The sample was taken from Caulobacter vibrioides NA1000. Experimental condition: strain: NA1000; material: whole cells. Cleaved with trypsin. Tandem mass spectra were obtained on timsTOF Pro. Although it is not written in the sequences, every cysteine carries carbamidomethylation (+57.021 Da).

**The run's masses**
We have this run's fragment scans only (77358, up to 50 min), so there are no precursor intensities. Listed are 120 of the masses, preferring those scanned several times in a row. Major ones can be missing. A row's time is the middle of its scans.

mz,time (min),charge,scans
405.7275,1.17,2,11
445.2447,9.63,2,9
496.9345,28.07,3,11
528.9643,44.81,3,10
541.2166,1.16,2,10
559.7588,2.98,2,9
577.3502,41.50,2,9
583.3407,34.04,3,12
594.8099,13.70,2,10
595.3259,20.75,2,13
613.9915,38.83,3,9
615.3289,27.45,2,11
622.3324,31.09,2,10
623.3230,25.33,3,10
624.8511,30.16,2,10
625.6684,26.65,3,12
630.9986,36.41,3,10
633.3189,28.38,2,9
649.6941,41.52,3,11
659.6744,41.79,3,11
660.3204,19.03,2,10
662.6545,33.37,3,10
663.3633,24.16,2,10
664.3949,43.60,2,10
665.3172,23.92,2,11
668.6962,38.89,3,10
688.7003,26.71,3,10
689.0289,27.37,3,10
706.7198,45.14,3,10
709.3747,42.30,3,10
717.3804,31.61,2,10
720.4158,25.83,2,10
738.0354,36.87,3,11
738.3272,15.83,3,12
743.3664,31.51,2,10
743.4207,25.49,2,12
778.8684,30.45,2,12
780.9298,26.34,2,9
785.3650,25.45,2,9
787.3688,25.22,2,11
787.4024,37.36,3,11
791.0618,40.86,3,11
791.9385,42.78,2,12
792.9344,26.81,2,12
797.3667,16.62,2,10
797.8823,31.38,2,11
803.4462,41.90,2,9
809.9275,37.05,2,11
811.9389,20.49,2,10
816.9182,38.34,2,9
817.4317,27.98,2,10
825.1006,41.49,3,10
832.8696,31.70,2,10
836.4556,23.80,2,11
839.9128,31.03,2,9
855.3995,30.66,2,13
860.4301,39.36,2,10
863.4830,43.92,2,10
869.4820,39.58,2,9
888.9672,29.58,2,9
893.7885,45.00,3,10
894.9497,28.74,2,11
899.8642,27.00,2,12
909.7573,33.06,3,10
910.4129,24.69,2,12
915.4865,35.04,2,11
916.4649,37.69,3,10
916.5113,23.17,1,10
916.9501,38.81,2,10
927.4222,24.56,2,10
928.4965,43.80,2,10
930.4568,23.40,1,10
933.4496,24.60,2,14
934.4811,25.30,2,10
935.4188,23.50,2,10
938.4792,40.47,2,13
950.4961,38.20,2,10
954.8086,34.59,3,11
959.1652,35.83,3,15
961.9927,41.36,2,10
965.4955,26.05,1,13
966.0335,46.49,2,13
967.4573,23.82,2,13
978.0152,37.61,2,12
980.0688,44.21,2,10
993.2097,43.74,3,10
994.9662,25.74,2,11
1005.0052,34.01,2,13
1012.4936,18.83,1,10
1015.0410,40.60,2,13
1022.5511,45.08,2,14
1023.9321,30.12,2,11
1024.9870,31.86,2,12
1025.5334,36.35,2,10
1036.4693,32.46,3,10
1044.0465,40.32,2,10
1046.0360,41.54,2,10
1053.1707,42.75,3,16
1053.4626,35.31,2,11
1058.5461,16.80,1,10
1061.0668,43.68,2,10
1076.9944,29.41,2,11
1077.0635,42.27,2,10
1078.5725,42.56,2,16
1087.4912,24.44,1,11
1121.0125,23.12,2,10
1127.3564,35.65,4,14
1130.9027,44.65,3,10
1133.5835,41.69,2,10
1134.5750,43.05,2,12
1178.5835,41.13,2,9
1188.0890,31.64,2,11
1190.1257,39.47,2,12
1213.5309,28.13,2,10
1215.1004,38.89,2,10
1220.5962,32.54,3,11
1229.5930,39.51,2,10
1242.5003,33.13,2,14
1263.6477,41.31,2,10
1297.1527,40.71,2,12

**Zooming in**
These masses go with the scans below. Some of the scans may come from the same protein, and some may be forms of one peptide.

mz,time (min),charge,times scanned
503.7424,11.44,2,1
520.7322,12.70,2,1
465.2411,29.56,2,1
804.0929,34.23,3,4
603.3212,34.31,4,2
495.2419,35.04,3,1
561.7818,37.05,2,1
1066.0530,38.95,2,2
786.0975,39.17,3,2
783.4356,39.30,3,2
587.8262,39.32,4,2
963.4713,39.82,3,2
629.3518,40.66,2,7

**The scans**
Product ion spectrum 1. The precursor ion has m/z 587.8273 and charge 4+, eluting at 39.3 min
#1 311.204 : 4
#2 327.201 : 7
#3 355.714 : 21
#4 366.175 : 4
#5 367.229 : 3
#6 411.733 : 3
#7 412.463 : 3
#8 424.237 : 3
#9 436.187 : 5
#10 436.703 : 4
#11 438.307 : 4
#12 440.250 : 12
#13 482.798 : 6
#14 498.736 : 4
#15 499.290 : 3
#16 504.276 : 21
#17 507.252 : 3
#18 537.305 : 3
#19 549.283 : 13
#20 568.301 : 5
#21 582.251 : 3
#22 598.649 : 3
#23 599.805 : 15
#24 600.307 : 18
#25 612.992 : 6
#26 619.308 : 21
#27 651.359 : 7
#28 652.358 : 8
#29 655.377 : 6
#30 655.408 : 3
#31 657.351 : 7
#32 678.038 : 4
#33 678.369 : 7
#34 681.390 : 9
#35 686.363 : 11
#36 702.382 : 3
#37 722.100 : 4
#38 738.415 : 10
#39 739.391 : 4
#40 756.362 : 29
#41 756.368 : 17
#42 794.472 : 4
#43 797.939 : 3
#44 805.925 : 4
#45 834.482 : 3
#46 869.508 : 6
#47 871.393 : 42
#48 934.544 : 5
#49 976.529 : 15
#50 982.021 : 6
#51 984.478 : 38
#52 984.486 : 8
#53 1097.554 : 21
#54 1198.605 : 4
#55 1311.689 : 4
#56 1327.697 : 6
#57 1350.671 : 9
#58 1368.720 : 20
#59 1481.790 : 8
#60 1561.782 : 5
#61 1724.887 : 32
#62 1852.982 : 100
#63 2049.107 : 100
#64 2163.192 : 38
Annotation:
- 504.276: y4
- 619.308: y5 +D
- 756.362: y6 +H
- 871.393: y7 +D
- 984.478: y8 +L
- 1097.554: y9 +L
- 549.283: y9^2
- 1198.605: y10 +T
- 599.805: y10^2
- 1311.689: y11 +L
- 1368.720: y12 +G
- 1481.790: y13 +L
- 1724.887: y15 +DQ
- 1852.982: y16 +K
- 976.529: y17^2 +V
- 651.359: y17^3
- 2049.107: y18 +P
- 366.175: int LDH
- 438.307: int IPVK
- 440.250: int PVKD
- 600.307: y10^2 M+1
ID: SVIPVKDQLGLTLLDHDETVR
Match confidence: high, 99%
Source protein: 3-ketoacyl-CoA thiolase (CCNA_00075, A0A0H3C565)

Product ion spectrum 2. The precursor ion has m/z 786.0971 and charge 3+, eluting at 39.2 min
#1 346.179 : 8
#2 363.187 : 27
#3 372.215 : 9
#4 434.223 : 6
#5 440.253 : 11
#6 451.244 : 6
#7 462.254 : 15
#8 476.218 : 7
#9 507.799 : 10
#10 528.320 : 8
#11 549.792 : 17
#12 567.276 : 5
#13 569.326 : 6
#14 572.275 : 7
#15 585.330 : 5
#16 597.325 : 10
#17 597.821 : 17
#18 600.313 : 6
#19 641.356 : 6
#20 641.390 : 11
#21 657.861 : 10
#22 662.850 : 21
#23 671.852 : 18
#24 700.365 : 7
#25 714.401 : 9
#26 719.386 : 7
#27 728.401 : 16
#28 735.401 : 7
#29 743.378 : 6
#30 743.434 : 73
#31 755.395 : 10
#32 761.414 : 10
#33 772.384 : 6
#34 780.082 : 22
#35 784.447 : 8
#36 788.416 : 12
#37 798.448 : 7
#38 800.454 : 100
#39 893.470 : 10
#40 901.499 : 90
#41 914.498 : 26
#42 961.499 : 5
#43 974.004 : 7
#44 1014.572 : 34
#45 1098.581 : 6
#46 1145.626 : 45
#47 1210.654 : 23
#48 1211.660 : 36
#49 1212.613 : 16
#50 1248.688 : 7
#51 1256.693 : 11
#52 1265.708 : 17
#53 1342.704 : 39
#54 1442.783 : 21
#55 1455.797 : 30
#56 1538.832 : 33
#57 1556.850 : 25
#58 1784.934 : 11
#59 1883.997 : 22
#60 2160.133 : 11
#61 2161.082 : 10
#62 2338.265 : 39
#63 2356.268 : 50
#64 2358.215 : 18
Annotation:
- 363.187: y3 +SEK
- 462.254: y4 +V
- 743.434: y7 +PAL
- 372.215: y7^2
- 800.454: y8 +G
- 901.499: y9 +T
- 451.244: y9^2
- 1014.572: y10 +L
- 507.799: y10^2
- 1145.626: y11 +M
- 1442.783: y14 +PSI
- 528.320: b6
- 641.390: b7 +I
- 914.498: b10 +GSE
- 1098.581: b12 +PS
- 549.792: b12^2
- 1211.660: b13 +I
- 1342.704: b14 +M
- 671.852: b14^2
- 1455.797: b15 +L
- 728.401: b15^2
- 1556.850: b16 +T
- 597.325: b13-H2O^2
- 597.821: b13-NH3^2
- 662.850: b14-H2O^2
- 719.386: b15-H2O^2
- 1538.832: b16-H2O
- 780.082: prec-H2O^3
- 2356.268: prec
- 346.179: int MLT
ID: IKGAASIGSEPSIMLTGPALVSEK
Match confidence: fairly high, 90%
Source protein: 3-ketoacyl-CoA thiolase (CCNA_00075, A0A0H3C565)

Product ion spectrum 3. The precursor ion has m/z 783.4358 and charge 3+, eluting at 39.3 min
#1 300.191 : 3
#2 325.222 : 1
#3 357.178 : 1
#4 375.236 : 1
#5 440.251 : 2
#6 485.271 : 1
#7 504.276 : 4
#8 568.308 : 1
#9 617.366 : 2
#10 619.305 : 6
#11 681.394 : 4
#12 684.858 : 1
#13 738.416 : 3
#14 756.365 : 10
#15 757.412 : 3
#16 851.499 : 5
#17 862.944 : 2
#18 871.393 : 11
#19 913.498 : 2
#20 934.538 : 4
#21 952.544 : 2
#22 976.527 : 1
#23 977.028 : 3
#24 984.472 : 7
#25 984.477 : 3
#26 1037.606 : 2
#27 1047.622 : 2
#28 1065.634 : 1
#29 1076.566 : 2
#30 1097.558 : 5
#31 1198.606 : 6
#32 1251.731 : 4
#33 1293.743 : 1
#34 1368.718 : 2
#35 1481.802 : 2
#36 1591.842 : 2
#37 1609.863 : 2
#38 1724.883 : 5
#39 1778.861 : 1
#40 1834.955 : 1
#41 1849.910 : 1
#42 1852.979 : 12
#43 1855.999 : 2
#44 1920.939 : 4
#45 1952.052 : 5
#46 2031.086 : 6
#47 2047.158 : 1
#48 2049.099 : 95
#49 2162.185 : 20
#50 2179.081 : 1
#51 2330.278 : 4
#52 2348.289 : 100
Same neutral mass as scan 1, in a different charge state and at about the same time. Shared peaks include scan 1's y9, y10, y12, y13, y15, y16, y17^2 and y18.
Annotation:
- 375.236: y3 +TVR
- 504.276: y4 +E
- 619.305: y5 +D
- 756.365: y6 +H
- 871.393: y7 +D
- 984.472: y8 +L
- 1097.558: y9 +L
- 1198.606: y10 +T
- 1368.718: y12 +GL
- 684.858: y12^2
- 1481.802: y13 +L
- 1609.863: y14 +Q
- 1724.883: y15 +D
- 862.944: y15^2
- 1852.979: y16 +K
- 1952.052: y17 +V
- 976.527: y17^2
- 2049.099: y18 +P
- 2162.185: y19 +I
- 300.191: b3 +SVI
- 1037.606: b10
- 1251.731: b12 +LT
- 1591.842: y14-H2O
- 1834.955: y16-H2O
- 2031.086: y18-H2O
- 617.366: b12-H2O^2
- 2348.289: prec
- 325.222: int PVK
- 357.178: int DQL
- 440.251: int PVKD
- 485.271: int KDQL
- 568.308: int PVKDQ
- 681.394: int PVKDQL
- 977.028: y17^2 M+1
ID: SVIPVKDQLGLTLLDHDETVR
Match confidence: high, 99%
Source protein: 3-ketoacyl-CoA thiolase (CCNA_00075, A0A0H3C565)
Probable co-eluting peptide: TATGVAATQDGMVAYGVGGALFHR (3+, m/z 784.06): y7 757.412, y9 913.498, y10 1076.566, y17 1778.861, y18 1849.910, y19 1920.939

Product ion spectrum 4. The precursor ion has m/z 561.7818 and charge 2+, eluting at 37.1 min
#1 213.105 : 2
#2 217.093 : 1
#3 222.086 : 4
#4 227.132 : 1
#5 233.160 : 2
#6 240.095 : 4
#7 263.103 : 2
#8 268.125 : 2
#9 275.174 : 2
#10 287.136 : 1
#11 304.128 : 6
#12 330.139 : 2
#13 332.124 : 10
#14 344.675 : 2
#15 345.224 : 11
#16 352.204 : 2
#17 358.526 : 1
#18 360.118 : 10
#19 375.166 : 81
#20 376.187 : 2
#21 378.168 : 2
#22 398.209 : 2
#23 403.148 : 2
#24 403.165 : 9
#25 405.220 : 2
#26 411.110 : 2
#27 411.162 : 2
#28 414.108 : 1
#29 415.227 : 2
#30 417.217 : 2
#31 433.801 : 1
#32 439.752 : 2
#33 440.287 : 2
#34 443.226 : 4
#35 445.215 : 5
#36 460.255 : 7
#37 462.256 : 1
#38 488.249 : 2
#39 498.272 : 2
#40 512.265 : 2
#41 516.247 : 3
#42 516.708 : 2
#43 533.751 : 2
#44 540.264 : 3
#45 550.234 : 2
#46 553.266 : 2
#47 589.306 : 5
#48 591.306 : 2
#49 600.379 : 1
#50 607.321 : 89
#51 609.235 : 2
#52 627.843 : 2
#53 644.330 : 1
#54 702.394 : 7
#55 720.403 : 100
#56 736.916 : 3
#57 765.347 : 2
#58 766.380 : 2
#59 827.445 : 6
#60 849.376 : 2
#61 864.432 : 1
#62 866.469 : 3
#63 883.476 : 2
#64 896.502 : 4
Annotation:
- 345.224: y3 +AVR
- 460.255: y4 +D
- 607.321: y5 +F
- 720.403: y6 +I
- 883.476: y7 +Y
- 240.095: b3 +AD[-18.0106]A
- 403.165: b4 +Y
- 516.247: b5 +I
- 849.376: b8 +FDA
- 443.226: y4-NH3
- 589.306: y5-H2O
- 702.394: y6-H2O
- 222.086: b3-H2O
- 375.166: a4
- 488.249: a5
- 553.266: prec-NH3^2
- 263.103: int FD
- 332.124: int D[-18.0106]AY
- 376.187: int IFD
ID: AD[-18.0106]AYIFDAVR
Match confidence: fairly high, 85%
Source protein: 3-ketoacyl-CoA thiolase (CCNA_00075, A0A0H3C565)

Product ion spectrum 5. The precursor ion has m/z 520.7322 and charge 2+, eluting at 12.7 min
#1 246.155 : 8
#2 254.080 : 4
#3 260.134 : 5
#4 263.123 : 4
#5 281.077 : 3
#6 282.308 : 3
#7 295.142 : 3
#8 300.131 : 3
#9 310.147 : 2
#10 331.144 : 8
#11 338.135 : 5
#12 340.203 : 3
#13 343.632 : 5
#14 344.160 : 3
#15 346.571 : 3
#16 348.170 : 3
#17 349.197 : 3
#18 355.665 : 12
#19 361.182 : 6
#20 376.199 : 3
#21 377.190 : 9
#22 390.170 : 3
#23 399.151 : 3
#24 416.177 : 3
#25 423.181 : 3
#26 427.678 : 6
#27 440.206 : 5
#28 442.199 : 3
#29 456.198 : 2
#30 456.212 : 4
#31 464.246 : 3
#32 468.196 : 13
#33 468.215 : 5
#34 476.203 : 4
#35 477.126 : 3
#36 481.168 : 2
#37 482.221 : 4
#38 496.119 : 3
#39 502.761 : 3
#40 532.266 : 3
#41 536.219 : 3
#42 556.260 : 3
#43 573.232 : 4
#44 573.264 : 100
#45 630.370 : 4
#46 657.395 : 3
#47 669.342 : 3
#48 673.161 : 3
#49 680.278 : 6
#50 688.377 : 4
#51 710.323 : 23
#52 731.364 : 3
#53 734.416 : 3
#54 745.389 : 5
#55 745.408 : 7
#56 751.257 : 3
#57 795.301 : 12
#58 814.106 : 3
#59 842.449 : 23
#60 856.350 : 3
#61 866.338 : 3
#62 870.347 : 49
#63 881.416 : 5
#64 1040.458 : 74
Annotation:
- 246.155: y2 +AR
- 361.182: y3 +D
- 476.203: y4 +D
- 573.264: y5 +P
- 710.323: y6 +H
- 355.665: y6^2
- 870.347: y7 +C
- 331.144: b3 +GIC
- 468.196: b4 +H
- 680.278: b6 +PD
- 795.301: b7 +D
- 866.338: b8 +A
- 344.160: y3-NH3
- 440.206: a4
- 1040.458: prec
- 399.151: int PDDA
ID: GICHPDDAR
Match confidence: high, 99%
Source protein: Lactate 2-monooxygenase (CCNA_01462, A0A0H3C9F1)

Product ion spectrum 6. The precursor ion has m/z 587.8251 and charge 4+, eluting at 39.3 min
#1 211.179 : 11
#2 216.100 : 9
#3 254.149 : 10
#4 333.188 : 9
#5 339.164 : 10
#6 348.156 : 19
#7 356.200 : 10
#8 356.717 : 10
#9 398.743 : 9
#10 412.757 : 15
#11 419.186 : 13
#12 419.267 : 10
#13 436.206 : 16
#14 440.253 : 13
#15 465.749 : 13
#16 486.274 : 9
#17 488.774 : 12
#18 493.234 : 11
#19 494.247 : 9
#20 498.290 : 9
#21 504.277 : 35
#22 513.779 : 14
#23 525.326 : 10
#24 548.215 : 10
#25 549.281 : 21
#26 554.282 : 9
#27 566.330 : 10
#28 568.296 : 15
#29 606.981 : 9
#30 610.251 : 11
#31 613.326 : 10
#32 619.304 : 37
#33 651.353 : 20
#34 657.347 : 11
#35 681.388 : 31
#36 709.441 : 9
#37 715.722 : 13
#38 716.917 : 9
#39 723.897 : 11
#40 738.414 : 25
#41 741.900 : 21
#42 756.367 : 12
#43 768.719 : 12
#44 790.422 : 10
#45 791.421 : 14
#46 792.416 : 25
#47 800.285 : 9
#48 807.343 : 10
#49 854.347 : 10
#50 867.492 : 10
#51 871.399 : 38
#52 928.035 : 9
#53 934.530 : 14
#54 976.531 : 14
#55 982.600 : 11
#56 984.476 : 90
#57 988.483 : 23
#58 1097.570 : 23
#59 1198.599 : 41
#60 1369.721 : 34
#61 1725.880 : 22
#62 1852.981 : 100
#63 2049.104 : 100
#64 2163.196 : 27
Same precursor as scan 1 and at about the same time. Recurring here: scan 1's y8, y9, y9^2, y10, y16, y17^2, y17^3 and y18.
Annotation:
- 504.277: y4
- 619.304: y5 +D
- 756.367: y6 +H
- 871.399: y7 +D
- 436.206: y7^2
- 984.476: y8 +L
- 1097.570: y9 +L
- 549.281: y9^2
- 1198.599: y10 +T
- 1852.981: y16
- 976.531: y17^2 +V
- 651.353: y17^3
- 2049.104: y18 +P
- 867.492: b8
- 486.274: y4-H2O
- 854.347: y7-NH3
- 440.253: int PVKD
ID: SVIPVKDQLGLTLLDHDETVR
Match confidence: high, 99%
Source protein: 3-ketoacyl-CoA thiolase (CCNA_00075, A0A0H3C565)

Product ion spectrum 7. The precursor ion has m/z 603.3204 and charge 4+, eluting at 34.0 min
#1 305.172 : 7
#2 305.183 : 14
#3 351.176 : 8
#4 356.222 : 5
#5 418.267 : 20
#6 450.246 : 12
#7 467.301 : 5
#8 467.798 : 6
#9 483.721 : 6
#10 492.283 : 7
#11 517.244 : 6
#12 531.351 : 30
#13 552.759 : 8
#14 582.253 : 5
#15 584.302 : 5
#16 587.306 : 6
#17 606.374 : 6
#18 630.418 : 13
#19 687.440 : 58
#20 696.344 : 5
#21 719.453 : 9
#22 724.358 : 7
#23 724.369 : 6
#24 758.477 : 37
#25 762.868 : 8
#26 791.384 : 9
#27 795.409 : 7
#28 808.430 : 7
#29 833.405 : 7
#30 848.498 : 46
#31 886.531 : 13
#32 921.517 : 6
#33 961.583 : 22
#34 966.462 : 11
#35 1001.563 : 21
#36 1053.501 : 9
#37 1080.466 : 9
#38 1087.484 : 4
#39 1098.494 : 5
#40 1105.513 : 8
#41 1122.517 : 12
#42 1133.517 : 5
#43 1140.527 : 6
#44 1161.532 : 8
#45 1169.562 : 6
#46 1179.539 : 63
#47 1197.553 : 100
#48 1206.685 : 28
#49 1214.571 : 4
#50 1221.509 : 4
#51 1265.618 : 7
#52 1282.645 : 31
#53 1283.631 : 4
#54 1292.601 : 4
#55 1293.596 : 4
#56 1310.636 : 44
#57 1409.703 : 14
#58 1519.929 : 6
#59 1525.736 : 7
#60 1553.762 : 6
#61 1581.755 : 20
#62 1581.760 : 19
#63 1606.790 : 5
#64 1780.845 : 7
Annotation:
- 305.183: y3 +GTK
- 418.267: y4 +I
- 531.351: y5 +L
- 630.418: y6 +V
- 687.440: y7 +G
- 758.477: y8 +A
- 886.531: y10 +GA
- 1001.563: y11 +D
- 808.430: y18^2
- 351.176: b3 +VNH
- 450.246: b4 +V
- 587.306: b5 +H
- 724.369: b6 +H
- 795.409: b7 +A
- 966.462: b9 +GN
- 1053.501: b10 +S
- 1140.527: b11 +S
- 1197.553: b12 +G
- 1310.636: b13 +I
- 1409.703: b14 +V
- 762.868: b15^2 +D
- 1581.755: b16 +G
- 791.384: b16^2
- 1780.845: b19 +AAG
- 492.283: y11-H2O^2
- 1122.517: b11-H2O
- 1179.539: b12-H2O
- 1293.596: b13-NH3
- 696.344: b14-H2O^2
- 1169.562: a12
- 1282.645: a13
- 1553.762: a16
ID: VNHVHHAGNSSGIVDGAAGVLIGTK
Match confidence: high, 99%
Source protein: 3-ketoacyl-CoA thiolase (CCNA_00075, A0A0H3C565)

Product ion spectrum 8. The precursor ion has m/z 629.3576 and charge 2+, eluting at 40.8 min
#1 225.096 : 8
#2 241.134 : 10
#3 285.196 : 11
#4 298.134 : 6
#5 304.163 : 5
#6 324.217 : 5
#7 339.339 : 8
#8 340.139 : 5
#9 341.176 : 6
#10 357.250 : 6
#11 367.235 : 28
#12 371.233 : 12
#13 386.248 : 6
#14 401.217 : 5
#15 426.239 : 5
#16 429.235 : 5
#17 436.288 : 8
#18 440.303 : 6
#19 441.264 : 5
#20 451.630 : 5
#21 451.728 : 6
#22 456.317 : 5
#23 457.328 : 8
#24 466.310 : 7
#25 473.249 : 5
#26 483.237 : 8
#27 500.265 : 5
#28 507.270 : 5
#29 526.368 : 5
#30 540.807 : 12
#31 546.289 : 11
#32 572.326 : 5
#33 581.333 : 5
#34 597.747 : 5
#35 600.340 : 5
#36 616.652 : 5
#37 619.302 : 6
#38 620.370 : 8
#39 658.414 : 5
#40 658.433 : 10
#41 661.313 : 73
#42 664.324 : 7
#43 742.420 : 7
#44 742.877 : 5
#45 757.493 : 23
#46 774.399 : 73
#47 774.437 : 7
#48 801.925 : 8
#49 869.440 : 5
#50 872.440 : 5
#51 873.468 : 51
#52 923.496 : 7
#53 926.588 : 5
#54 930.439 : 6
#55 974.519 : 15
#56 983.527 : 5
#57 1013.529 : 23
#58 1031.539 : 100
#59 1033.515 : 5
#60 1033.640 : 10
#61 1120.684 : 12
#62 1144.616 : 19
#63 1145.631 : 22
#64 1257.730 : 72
Annotation:
- 304.163: y2 +ER
- 546.289: y4 +EL
- 661.313: y5 +D
- 774.399: y6 +L
- 873.468: y7 +V
- 974.519: y8 +T
- 1031.539: y9 +G
- 1144.616: y10 +L
- 1013.529: y9-H2O
- 507.270: y9-H2O^2
- 367.235: b4-H2O
- 466.310: b5-H2O
- 429.235: int TVLD
ID: ILGTVLDELER
Match confidence: high, 99%
Source protein: 3-ketoacyl-CoA thiolase (CCNA_00075, A0A0H3C565)

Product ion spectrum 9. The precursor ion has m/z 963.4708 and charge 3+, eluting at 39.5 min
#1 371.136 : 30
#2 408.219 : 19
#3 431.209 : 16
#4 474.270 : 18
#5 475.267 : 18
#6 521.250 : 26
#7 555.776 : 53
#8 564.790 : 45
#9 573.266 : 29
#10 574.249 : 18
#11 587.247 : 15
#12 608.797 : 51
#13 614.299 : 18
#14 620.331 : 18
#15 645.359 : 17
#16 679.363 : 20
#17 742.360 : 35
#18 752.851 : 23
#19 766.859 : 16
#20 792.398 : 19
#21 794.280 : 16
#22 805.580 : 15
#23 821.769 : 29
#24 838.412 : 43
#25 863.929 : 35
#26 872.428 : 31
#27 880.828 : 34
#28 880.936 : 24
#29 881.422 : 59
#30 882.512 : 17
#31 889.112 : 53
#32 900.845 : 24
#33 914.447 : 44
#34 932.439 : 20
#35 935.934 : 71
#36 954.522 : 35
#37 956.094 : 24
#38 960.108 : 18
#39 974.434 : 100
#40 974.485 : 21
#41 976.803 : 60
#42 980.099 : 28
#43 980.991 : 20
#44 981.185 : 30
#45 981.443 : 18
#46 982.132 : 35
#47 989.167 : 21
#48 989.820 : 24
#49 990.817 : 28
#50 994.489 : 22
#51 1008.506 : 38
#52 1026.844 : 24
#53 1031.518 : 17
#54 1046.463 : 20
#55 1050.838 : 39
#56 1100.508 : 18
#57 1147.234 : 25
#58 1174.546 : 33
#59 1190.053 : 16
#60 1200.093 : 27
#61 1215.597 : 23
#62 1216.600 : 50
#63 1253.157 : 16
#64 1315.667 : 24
Annotation:
- 474.270: y4
- 932.439: y9
- 1031.518: y10 +V
- 564.790: y11^2 +P
- 1215.597: y12 +S
- 872.428: y17^2
- 1046.463: b10
- 573.266: b11^2 +V
- 880.936: b17^2
- 914.447: y9-H2O
- 555.776: y11-H2O^2
- 863.929: y17-NH3^2
- 614.299: b12-NH3^2
ID: N[+0.9840]GLDTSKVDDVVLGCVSPVGEQGSDIAR
Match confidence: medium, 65%
Source protein: 3-ketoacyl-CoA thiolase (CCNA_00075, A0A0H3C565), if the peptide is right

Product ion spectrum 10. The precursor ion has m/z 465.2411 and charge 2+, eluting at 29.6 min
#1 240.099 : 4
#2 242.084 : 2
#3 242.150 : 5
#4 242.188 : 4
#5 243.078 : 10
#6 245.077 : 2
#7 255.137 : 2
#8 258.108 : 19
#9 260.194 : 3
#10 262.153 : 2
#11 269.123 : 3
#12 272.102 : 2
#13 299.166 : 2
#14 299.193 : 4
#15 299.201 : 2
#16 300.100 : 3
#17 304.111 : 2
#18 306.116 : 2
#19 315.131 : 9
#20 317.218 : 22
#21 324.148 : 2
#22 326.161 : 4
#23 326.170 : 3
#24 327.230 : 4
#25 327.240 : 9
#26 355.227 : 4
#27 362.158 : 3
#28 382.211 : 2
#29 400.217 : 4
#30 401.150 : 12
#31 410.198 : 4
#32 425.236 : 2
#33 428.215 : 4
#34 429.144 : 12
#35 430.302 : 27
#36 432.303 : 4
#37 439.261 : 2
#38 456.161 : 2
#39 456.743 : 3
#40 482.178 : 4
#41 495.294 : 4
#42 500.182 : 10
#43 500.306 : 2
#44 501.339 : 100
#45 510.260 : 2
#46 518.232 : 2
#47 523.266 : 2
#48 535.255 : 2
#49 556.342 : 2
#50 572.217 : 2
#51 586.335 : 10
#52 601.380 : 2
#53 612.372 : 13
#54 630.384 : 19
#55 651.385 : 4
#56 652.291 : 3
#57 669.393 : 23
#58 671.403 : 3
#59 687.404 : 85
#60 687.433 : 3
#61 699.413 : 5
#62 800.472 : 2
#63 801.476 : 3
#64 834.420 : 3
Annotation:
- 260.194: y2 +LK
- 317.218: y3 +G
- 430.302: y4 +L
- 501.339: y5 +A
- 630.384: y6 +E
- 687.404: y7 +G
- 243.078: b2 +[-18.0106]-EM
- 300.100: b3 +G
- 429.144: b4 +E
- 500.182: b5 +A
- 242.188: y2-H2O
- 612.372: y6-H2O
- 669.393: y7-H2O
- 401.150: a4
- 240.099: int GEA-H2O
- 242.150: int ALG
- 258.108: int GEA
ID: [-18.0106]-EMGEALGLK
Match confidence: medium, 75%
Source protein: 3-ketoacyl-CoA thiolase (CCNA_00075, A0A0H3C565), if the peptide is right

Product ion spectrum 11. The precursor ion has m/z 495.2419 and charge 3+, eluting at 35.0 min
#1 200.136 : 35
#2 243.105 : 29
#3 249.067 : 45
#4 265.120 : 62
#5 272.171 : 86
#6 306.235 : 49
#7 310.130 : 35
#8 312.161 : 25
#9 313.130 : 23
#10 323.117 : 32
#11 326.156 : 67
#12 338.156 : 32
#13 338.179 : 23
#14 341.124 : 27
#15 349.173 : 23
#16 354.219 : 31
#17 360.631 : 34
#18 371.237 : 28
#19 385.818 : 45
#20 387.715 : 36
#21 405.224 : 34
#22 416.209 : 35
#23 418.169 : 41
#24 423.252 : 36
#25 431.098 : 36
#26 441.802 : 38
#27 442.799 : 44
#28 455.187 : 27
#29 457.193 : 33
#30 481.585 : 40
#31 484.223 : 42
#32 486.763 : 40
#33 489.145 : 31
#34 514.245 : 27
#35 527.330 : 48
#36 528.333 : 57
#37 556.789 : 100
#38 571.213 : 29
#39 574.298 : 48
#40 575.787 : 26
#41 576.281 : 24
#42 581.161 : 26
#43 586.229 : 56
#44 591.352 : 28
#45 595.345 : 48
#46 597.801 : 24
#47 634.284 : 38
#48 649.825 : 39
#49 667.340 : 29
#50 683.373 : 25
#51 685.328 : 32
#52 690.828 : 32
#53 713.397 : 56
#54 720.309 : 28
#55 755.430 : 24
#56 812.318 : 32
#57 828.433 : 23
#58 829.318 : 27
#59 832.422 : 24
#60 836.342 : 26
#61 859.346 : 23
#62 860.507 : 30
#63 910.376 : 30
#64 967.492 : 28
Annotation:
- 272.171: y2 +PR
- 371.237: y3 +V
- 527.330: y5 +GV
- 713.397: y6 +W
- 828.433: y7 +D
- 556.789: y9^2 +FH
- 649.825: y11^2 +DA
- 685.328: y12^2 +A
- 354.219: y3-NH3
ID: NADAFHDWGVVPR
Match confidence: high, 99%
Source protein: Lactate 2-monooxygenase (CCNA_01462, A0A0H3C9F1)

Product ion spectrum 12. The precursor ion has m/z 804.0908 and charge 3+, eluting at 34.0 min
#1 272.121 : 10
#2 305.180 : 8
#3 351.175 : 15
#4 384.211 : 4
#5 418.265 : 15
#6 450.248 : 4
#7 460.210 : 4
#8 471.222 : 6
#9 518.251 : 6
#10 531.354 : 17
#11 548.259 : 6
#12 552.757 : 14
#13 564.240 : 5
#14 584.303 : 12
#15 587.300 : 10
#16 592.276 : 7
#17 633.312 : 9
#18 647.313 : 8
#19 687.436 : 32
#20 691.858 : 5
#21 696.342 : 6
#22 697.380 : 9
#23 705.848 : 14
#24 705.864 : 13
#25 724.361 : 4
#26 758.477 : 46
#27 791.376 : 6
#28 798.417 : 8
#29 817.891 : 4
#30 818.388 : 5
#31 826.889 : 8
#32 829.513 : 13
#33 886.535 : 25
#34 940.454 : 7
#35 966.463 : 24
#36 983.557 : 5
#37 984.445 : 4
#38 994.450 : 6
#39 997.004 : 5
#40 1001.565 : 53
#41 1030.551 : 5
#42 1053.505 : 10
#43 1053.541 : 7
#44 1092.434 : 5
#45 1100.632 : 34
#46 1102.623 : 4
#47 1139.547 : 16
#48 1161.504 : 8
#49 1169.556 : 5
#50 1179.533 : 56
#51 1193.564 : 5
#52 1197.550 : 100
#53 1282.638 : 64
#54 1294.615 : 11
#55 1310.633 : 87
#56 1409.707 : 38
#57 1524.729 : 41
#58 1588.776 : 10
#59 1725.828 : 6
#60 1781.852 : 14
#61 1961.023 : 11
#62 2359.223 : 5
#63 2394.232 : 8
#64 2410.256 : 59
The same neutral mass as scan 7, in a different charge state and at about the same time. The peaks in common include that scan's b16^2, y3, y4, y5, y7, y8, y10 and y11.
Annotation:
- 305.180: y3 +GTK
- 418.265: y4 +I
- 531.354: y5 +L
- 687.436: y7 +GV
- 758.477: y8 +A
- 829.513: y9 +A
- 886.535: y10 +G
- 1001.565: y11 +D
- 1100.632: y12 +V
- 1961.023: y21
- 1030.551: y22^2 +V
- 351.175: b3 +VNH
- 450.248: b4 +V
- 587.300: b5 +H
- 724.361: b6 +H
- 966.463: b9 +AGN
- 1053.505: b10 +S
- 1197.550: b12 +SG
- 1310.633: b13 +I
- 1409.707: b14 +V
- 1524.729: b15 +D
- 791.376: b16^2 +G
- 826.889: b17^2 +A
- 940.454: b20^2 +AGV
- 997.004: b21^2 +L
- 1053.541: b22^2 +I
- 983.557: y11-H2O
- 518.251: b10-H2O^2
- 1179.533: b12-H2O
- 647.313: b13-NH3^2
- 696.342: b14-H2O^2
- 817.891: b17-H2O^2
- 818.388: b17-NH3^2
- 1169.556: a12
- 1282.638: a13
- 798.417: prec-NH3^3
- 2410.256: prec
- 272.121: int VDG
ID: VNHVHHAGNSSGIVDGAAGVLIGTK
Match confidence: high, 99%
Source protein: 3-ketoacyl-CoA thiolase (CCNA_00075, A0A0H3C565)

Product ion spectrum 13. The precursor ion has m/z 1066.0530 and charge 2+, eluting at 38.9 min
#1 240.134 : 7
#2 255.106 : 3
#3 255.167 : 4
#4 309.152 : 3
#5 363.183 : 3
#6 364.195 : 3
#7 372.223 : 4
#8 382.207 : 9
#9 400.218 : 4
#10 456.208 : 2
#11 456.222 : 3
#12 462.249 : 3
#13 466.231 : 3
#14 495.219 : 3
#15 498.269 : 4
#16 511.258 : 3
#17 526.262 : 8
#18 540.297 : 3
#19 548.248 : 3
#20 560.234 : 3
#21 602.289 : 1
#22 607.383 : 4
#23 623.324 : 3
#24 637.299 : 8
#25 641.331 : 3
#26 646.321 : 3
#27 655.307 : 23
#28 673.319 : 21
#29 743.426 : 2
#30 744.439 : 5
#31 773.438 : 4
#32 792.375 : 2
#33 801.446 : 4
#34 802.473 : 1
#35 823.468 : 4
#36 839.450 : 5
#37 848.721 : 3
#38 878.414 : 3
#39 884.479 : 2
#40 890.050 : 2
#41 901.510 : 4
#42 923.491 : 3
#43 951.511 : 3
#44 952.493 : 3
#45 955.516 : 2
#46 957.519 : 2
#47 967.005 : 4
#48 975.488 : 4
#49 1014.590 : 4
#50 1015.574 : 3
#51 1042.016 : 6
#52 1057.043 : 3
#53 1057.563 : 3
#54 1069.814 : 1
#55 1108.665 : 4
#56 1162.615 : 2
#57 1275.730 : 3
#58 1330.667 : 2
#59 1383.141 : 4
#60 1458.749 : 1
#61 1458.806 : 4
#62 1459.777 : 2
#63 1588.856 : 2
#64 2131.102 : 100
Compared with scan 2, this peptide measures about 225.18 Da lighter. Recurring here: that scan's y3, y4, y7, y9 and y10.
Annotation:
- 363.183: y3 +SEK
- 462.249: y4 +V
- 743.426: y7 +PAL
- 901.510: y9 +TG
- 1014.590: y10 +L
- 1458.806: y14
- 400.218: b5
- 673.319: b8 +GSE
- 884.479: y9-NH3
- 382.207: b5-H2O
- 526.262: b7-H2O
- 655.307: b8-H2O
- 372.223: a5
- 1057.043: prec-H2O^2
- 2131.102: prec
ID: GAASIGSEPSIM[+15.9949]LTGPALVSEK
Match confidence: fairly high, 90%
Source protein: 3-ketoacyl-CoA thiolase (CCNA_00075, A0A0H3C565)

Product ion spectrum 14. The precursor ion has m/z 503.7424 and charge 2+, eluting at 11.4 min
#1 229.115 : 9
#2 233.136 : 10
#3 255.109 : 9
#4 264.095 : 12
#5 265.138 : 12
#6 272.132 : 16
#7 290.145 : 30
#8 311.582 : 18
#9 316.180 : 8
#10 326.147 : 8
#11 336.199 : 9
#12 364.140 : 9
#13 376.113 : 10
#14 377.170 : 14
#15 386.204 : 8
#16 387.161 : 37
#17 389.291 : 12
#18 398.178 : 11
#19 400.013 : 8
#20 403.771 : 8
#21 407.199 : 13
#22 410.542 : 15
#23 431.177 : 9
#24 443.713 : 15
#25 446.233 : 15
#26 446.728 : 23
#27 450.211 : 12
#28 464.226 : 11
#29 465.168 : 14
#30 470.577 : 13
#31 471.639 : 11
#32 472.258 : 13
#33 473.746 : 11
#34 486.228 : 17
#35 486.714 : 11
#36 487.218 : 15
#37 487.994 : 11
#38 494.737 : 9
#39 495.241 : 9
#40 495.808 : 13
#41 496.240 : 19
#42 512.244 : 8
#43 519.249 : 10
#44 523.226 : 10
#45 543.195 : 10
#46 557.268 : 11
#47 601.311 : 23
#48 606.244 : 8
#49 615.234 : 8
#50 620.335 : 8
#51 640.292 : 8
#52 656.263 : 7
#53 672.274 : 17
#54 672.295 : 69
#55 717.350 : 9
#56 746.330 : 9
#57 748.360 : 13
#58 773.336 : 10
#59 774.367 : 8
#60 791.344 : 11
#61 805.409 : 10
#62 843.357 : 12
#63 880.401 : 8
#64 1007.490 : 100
Annotation:
- 450.211: y4
- 620.335: y6 +GL
- 446.233: y8^2 +RN[+0.9840]
- 272.132: b2 +DR
- 387.161: b3 +N[+0.9840]
- 557.268: b5 +GL
- 672.295: b6 +D
- 773.336: b7 +T
- 717.350: y7-H2O
- 255.109: b2-NH3
- 843.357: b8-NH3
- 494.737: prec-H2O^2
- 495.241: prec-H2O^2 M+1
ID: DRN[+0.9840]GLDTSK
Match confidence: high, 98%
Source protein: 3-ketoacyl-CoA thiolase (CCNA_00075, A0A0H3C565)

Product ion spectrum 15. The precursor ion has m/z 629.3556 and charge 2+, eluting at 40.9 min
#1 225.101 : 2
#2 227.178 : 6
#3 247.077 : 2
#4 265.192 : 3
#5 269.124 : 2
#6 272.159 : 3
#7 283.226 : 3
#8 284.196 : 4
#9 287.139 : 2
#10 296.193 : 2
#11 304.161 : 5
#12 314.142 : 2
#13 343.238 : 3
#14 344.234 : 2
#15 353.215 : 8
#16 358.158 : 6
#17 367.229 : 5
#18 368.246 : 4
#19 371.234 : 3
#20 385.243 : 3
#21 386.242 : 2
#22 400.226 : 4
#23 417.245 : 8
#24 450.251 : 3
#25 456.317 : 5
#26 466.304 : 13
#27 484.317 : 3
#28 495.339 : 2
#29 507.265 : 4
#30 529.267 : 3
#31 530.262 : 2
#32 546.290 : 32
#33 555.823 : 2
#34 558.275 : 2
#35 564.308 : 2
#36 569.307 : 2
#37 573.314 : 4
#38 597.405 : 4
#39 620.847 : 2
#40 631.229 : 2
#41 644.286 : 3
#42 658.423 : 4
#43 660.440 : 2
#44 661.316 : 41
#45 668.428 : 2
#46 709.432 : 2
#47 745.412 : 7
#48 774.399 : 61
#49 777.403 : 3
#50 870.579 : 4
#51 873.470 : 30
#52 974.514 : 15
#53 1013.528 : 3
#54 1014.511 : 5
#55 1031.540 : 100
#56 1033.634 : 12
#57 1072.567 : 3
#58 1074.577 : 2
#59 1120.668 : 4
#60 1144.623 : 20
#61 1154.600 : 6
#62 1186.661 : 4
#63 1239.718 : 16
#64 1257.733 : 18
Same precursor as scan 8 and at about the same time. The peaks in common include scan 8's y2, y4, y5, y6, y7, y8, y9 and y10.
Annotation:
- 304.161: y2 +ER
- 417.245: y3 +L
- 546.290: y4 +E
- 661.316: y5 +D
- 774.399: y6 +L
- 873.470: y7 +V
- 974.514: y8 +T
- 1031.540: y9 +G
- 1144.623: y10 +L
- 227.178: b2 +IL
- 284.196: b3 +G
- 385.243: b4 +T
- 484.317: b5 +V
- 597.405: b6 +L
- 287.139: y2-NH3
- 400.226: y3-NH3
- 529.267: y4-NH3
- 644.286: y5-NH3
- 1013.528: y9-H2O
- 1014.511: y9-NH3
- 507.265: y9-H2O^2
- 564.308: y10-NH3^2
- 367.229: b4-H2O
- 466.304: b5-H2O
- 456.317: a5
- 620.847: prec-NH3^2
- 272.159: int LGT
- 358.158: int LDE
ID: ILGTVLDELER
Match confidence: high, 99%
Source protein: 3-ketoacyl-CoA thiolase (CCNA_00075, A0A0H3C565)

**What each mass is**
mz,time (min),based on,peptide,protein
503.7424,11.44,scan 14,DRN[+0.9840]GLDTSK,3-ketoacyl-CoA thiolase (A0A0H3C565)
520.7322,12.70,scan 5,GICHPDDAR,Lactate 2-monooxygenase (A0A0H3C9F1)
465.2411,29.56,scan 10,[-18.0106]-EMGEALGLK (uncertain),"3-ketoacyl-CoA thiolase (A0A0H3C565), if the peptide is right"
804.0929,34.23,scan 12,VNHVHHAGNSSGIVDGAAGVLIGTK,3-ketoacyl-CoA thiolase (A0A0H3C565)
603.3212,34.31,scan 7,VNHVHHAGNSSGIVDGAAGVLIGTK,3-ketoacyl-CoA thiolase (A0A0H3C565)
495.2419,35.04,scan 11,NADAFHDWGVVPR,Lactate 2-monooxygenase (A0A0H3C9F1)
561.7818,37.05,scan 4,AD[-18.0106]AYIFDAVR,3-ketoacyl-CoA thiolase (A0A0H3C565)
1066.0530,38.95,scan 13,GAASIGSEPSIM[+15.9949]LTGPALVSEK,3-ketoacyl-CoA thiolase (A0A0H3C565)
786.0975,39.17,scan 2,IKGAASIGSEPSIMLTGPALVSEK,3-ketoacyl-CoA thiolase (A0A0H3C565)
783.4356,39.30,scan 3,SVIPVKDQLGLTLLDHDETVR,3-ketoacyl-CoA thiolase (A0A0H3C565)
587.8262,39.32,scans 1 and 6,SVIPVKDQLGLTLLDHDETVR,3-ketoacyl-CoA thiolase (A0A0H3C565)
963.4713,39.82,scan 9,N[+0.9840]GLDTSKVDDVVLGCVSPVGEQGSDIAR (uncertain),"3-ketoacyl-CoA thiolase (A0A0H3C565), if the peptide is right"
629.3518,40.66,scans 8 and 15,ILGTVLDELER,3-ketoacyl-CoA thiolase (A0A0H3C565)

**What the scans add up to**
- Scans 1, 2, 3, 4, 6, 7, 8, 12, 13, 14 and 15: 7 peptides of 3-ketoacyl-CoA thiolase (CCNA_00075, A0A0H3C565). These scans cover residues 2-11, 41-49, 189-209, 246-270, 284-307 and 366-376 of its 401 residues. Scans 9 and 10 may belong here too.
- Scans 5 and 11: 2 peptides of Lactate 2-monooxygenase (CCNA_01462, A0A0H3C9F1). These scans cover residues 59-71 and 261-269 of its 391 residues.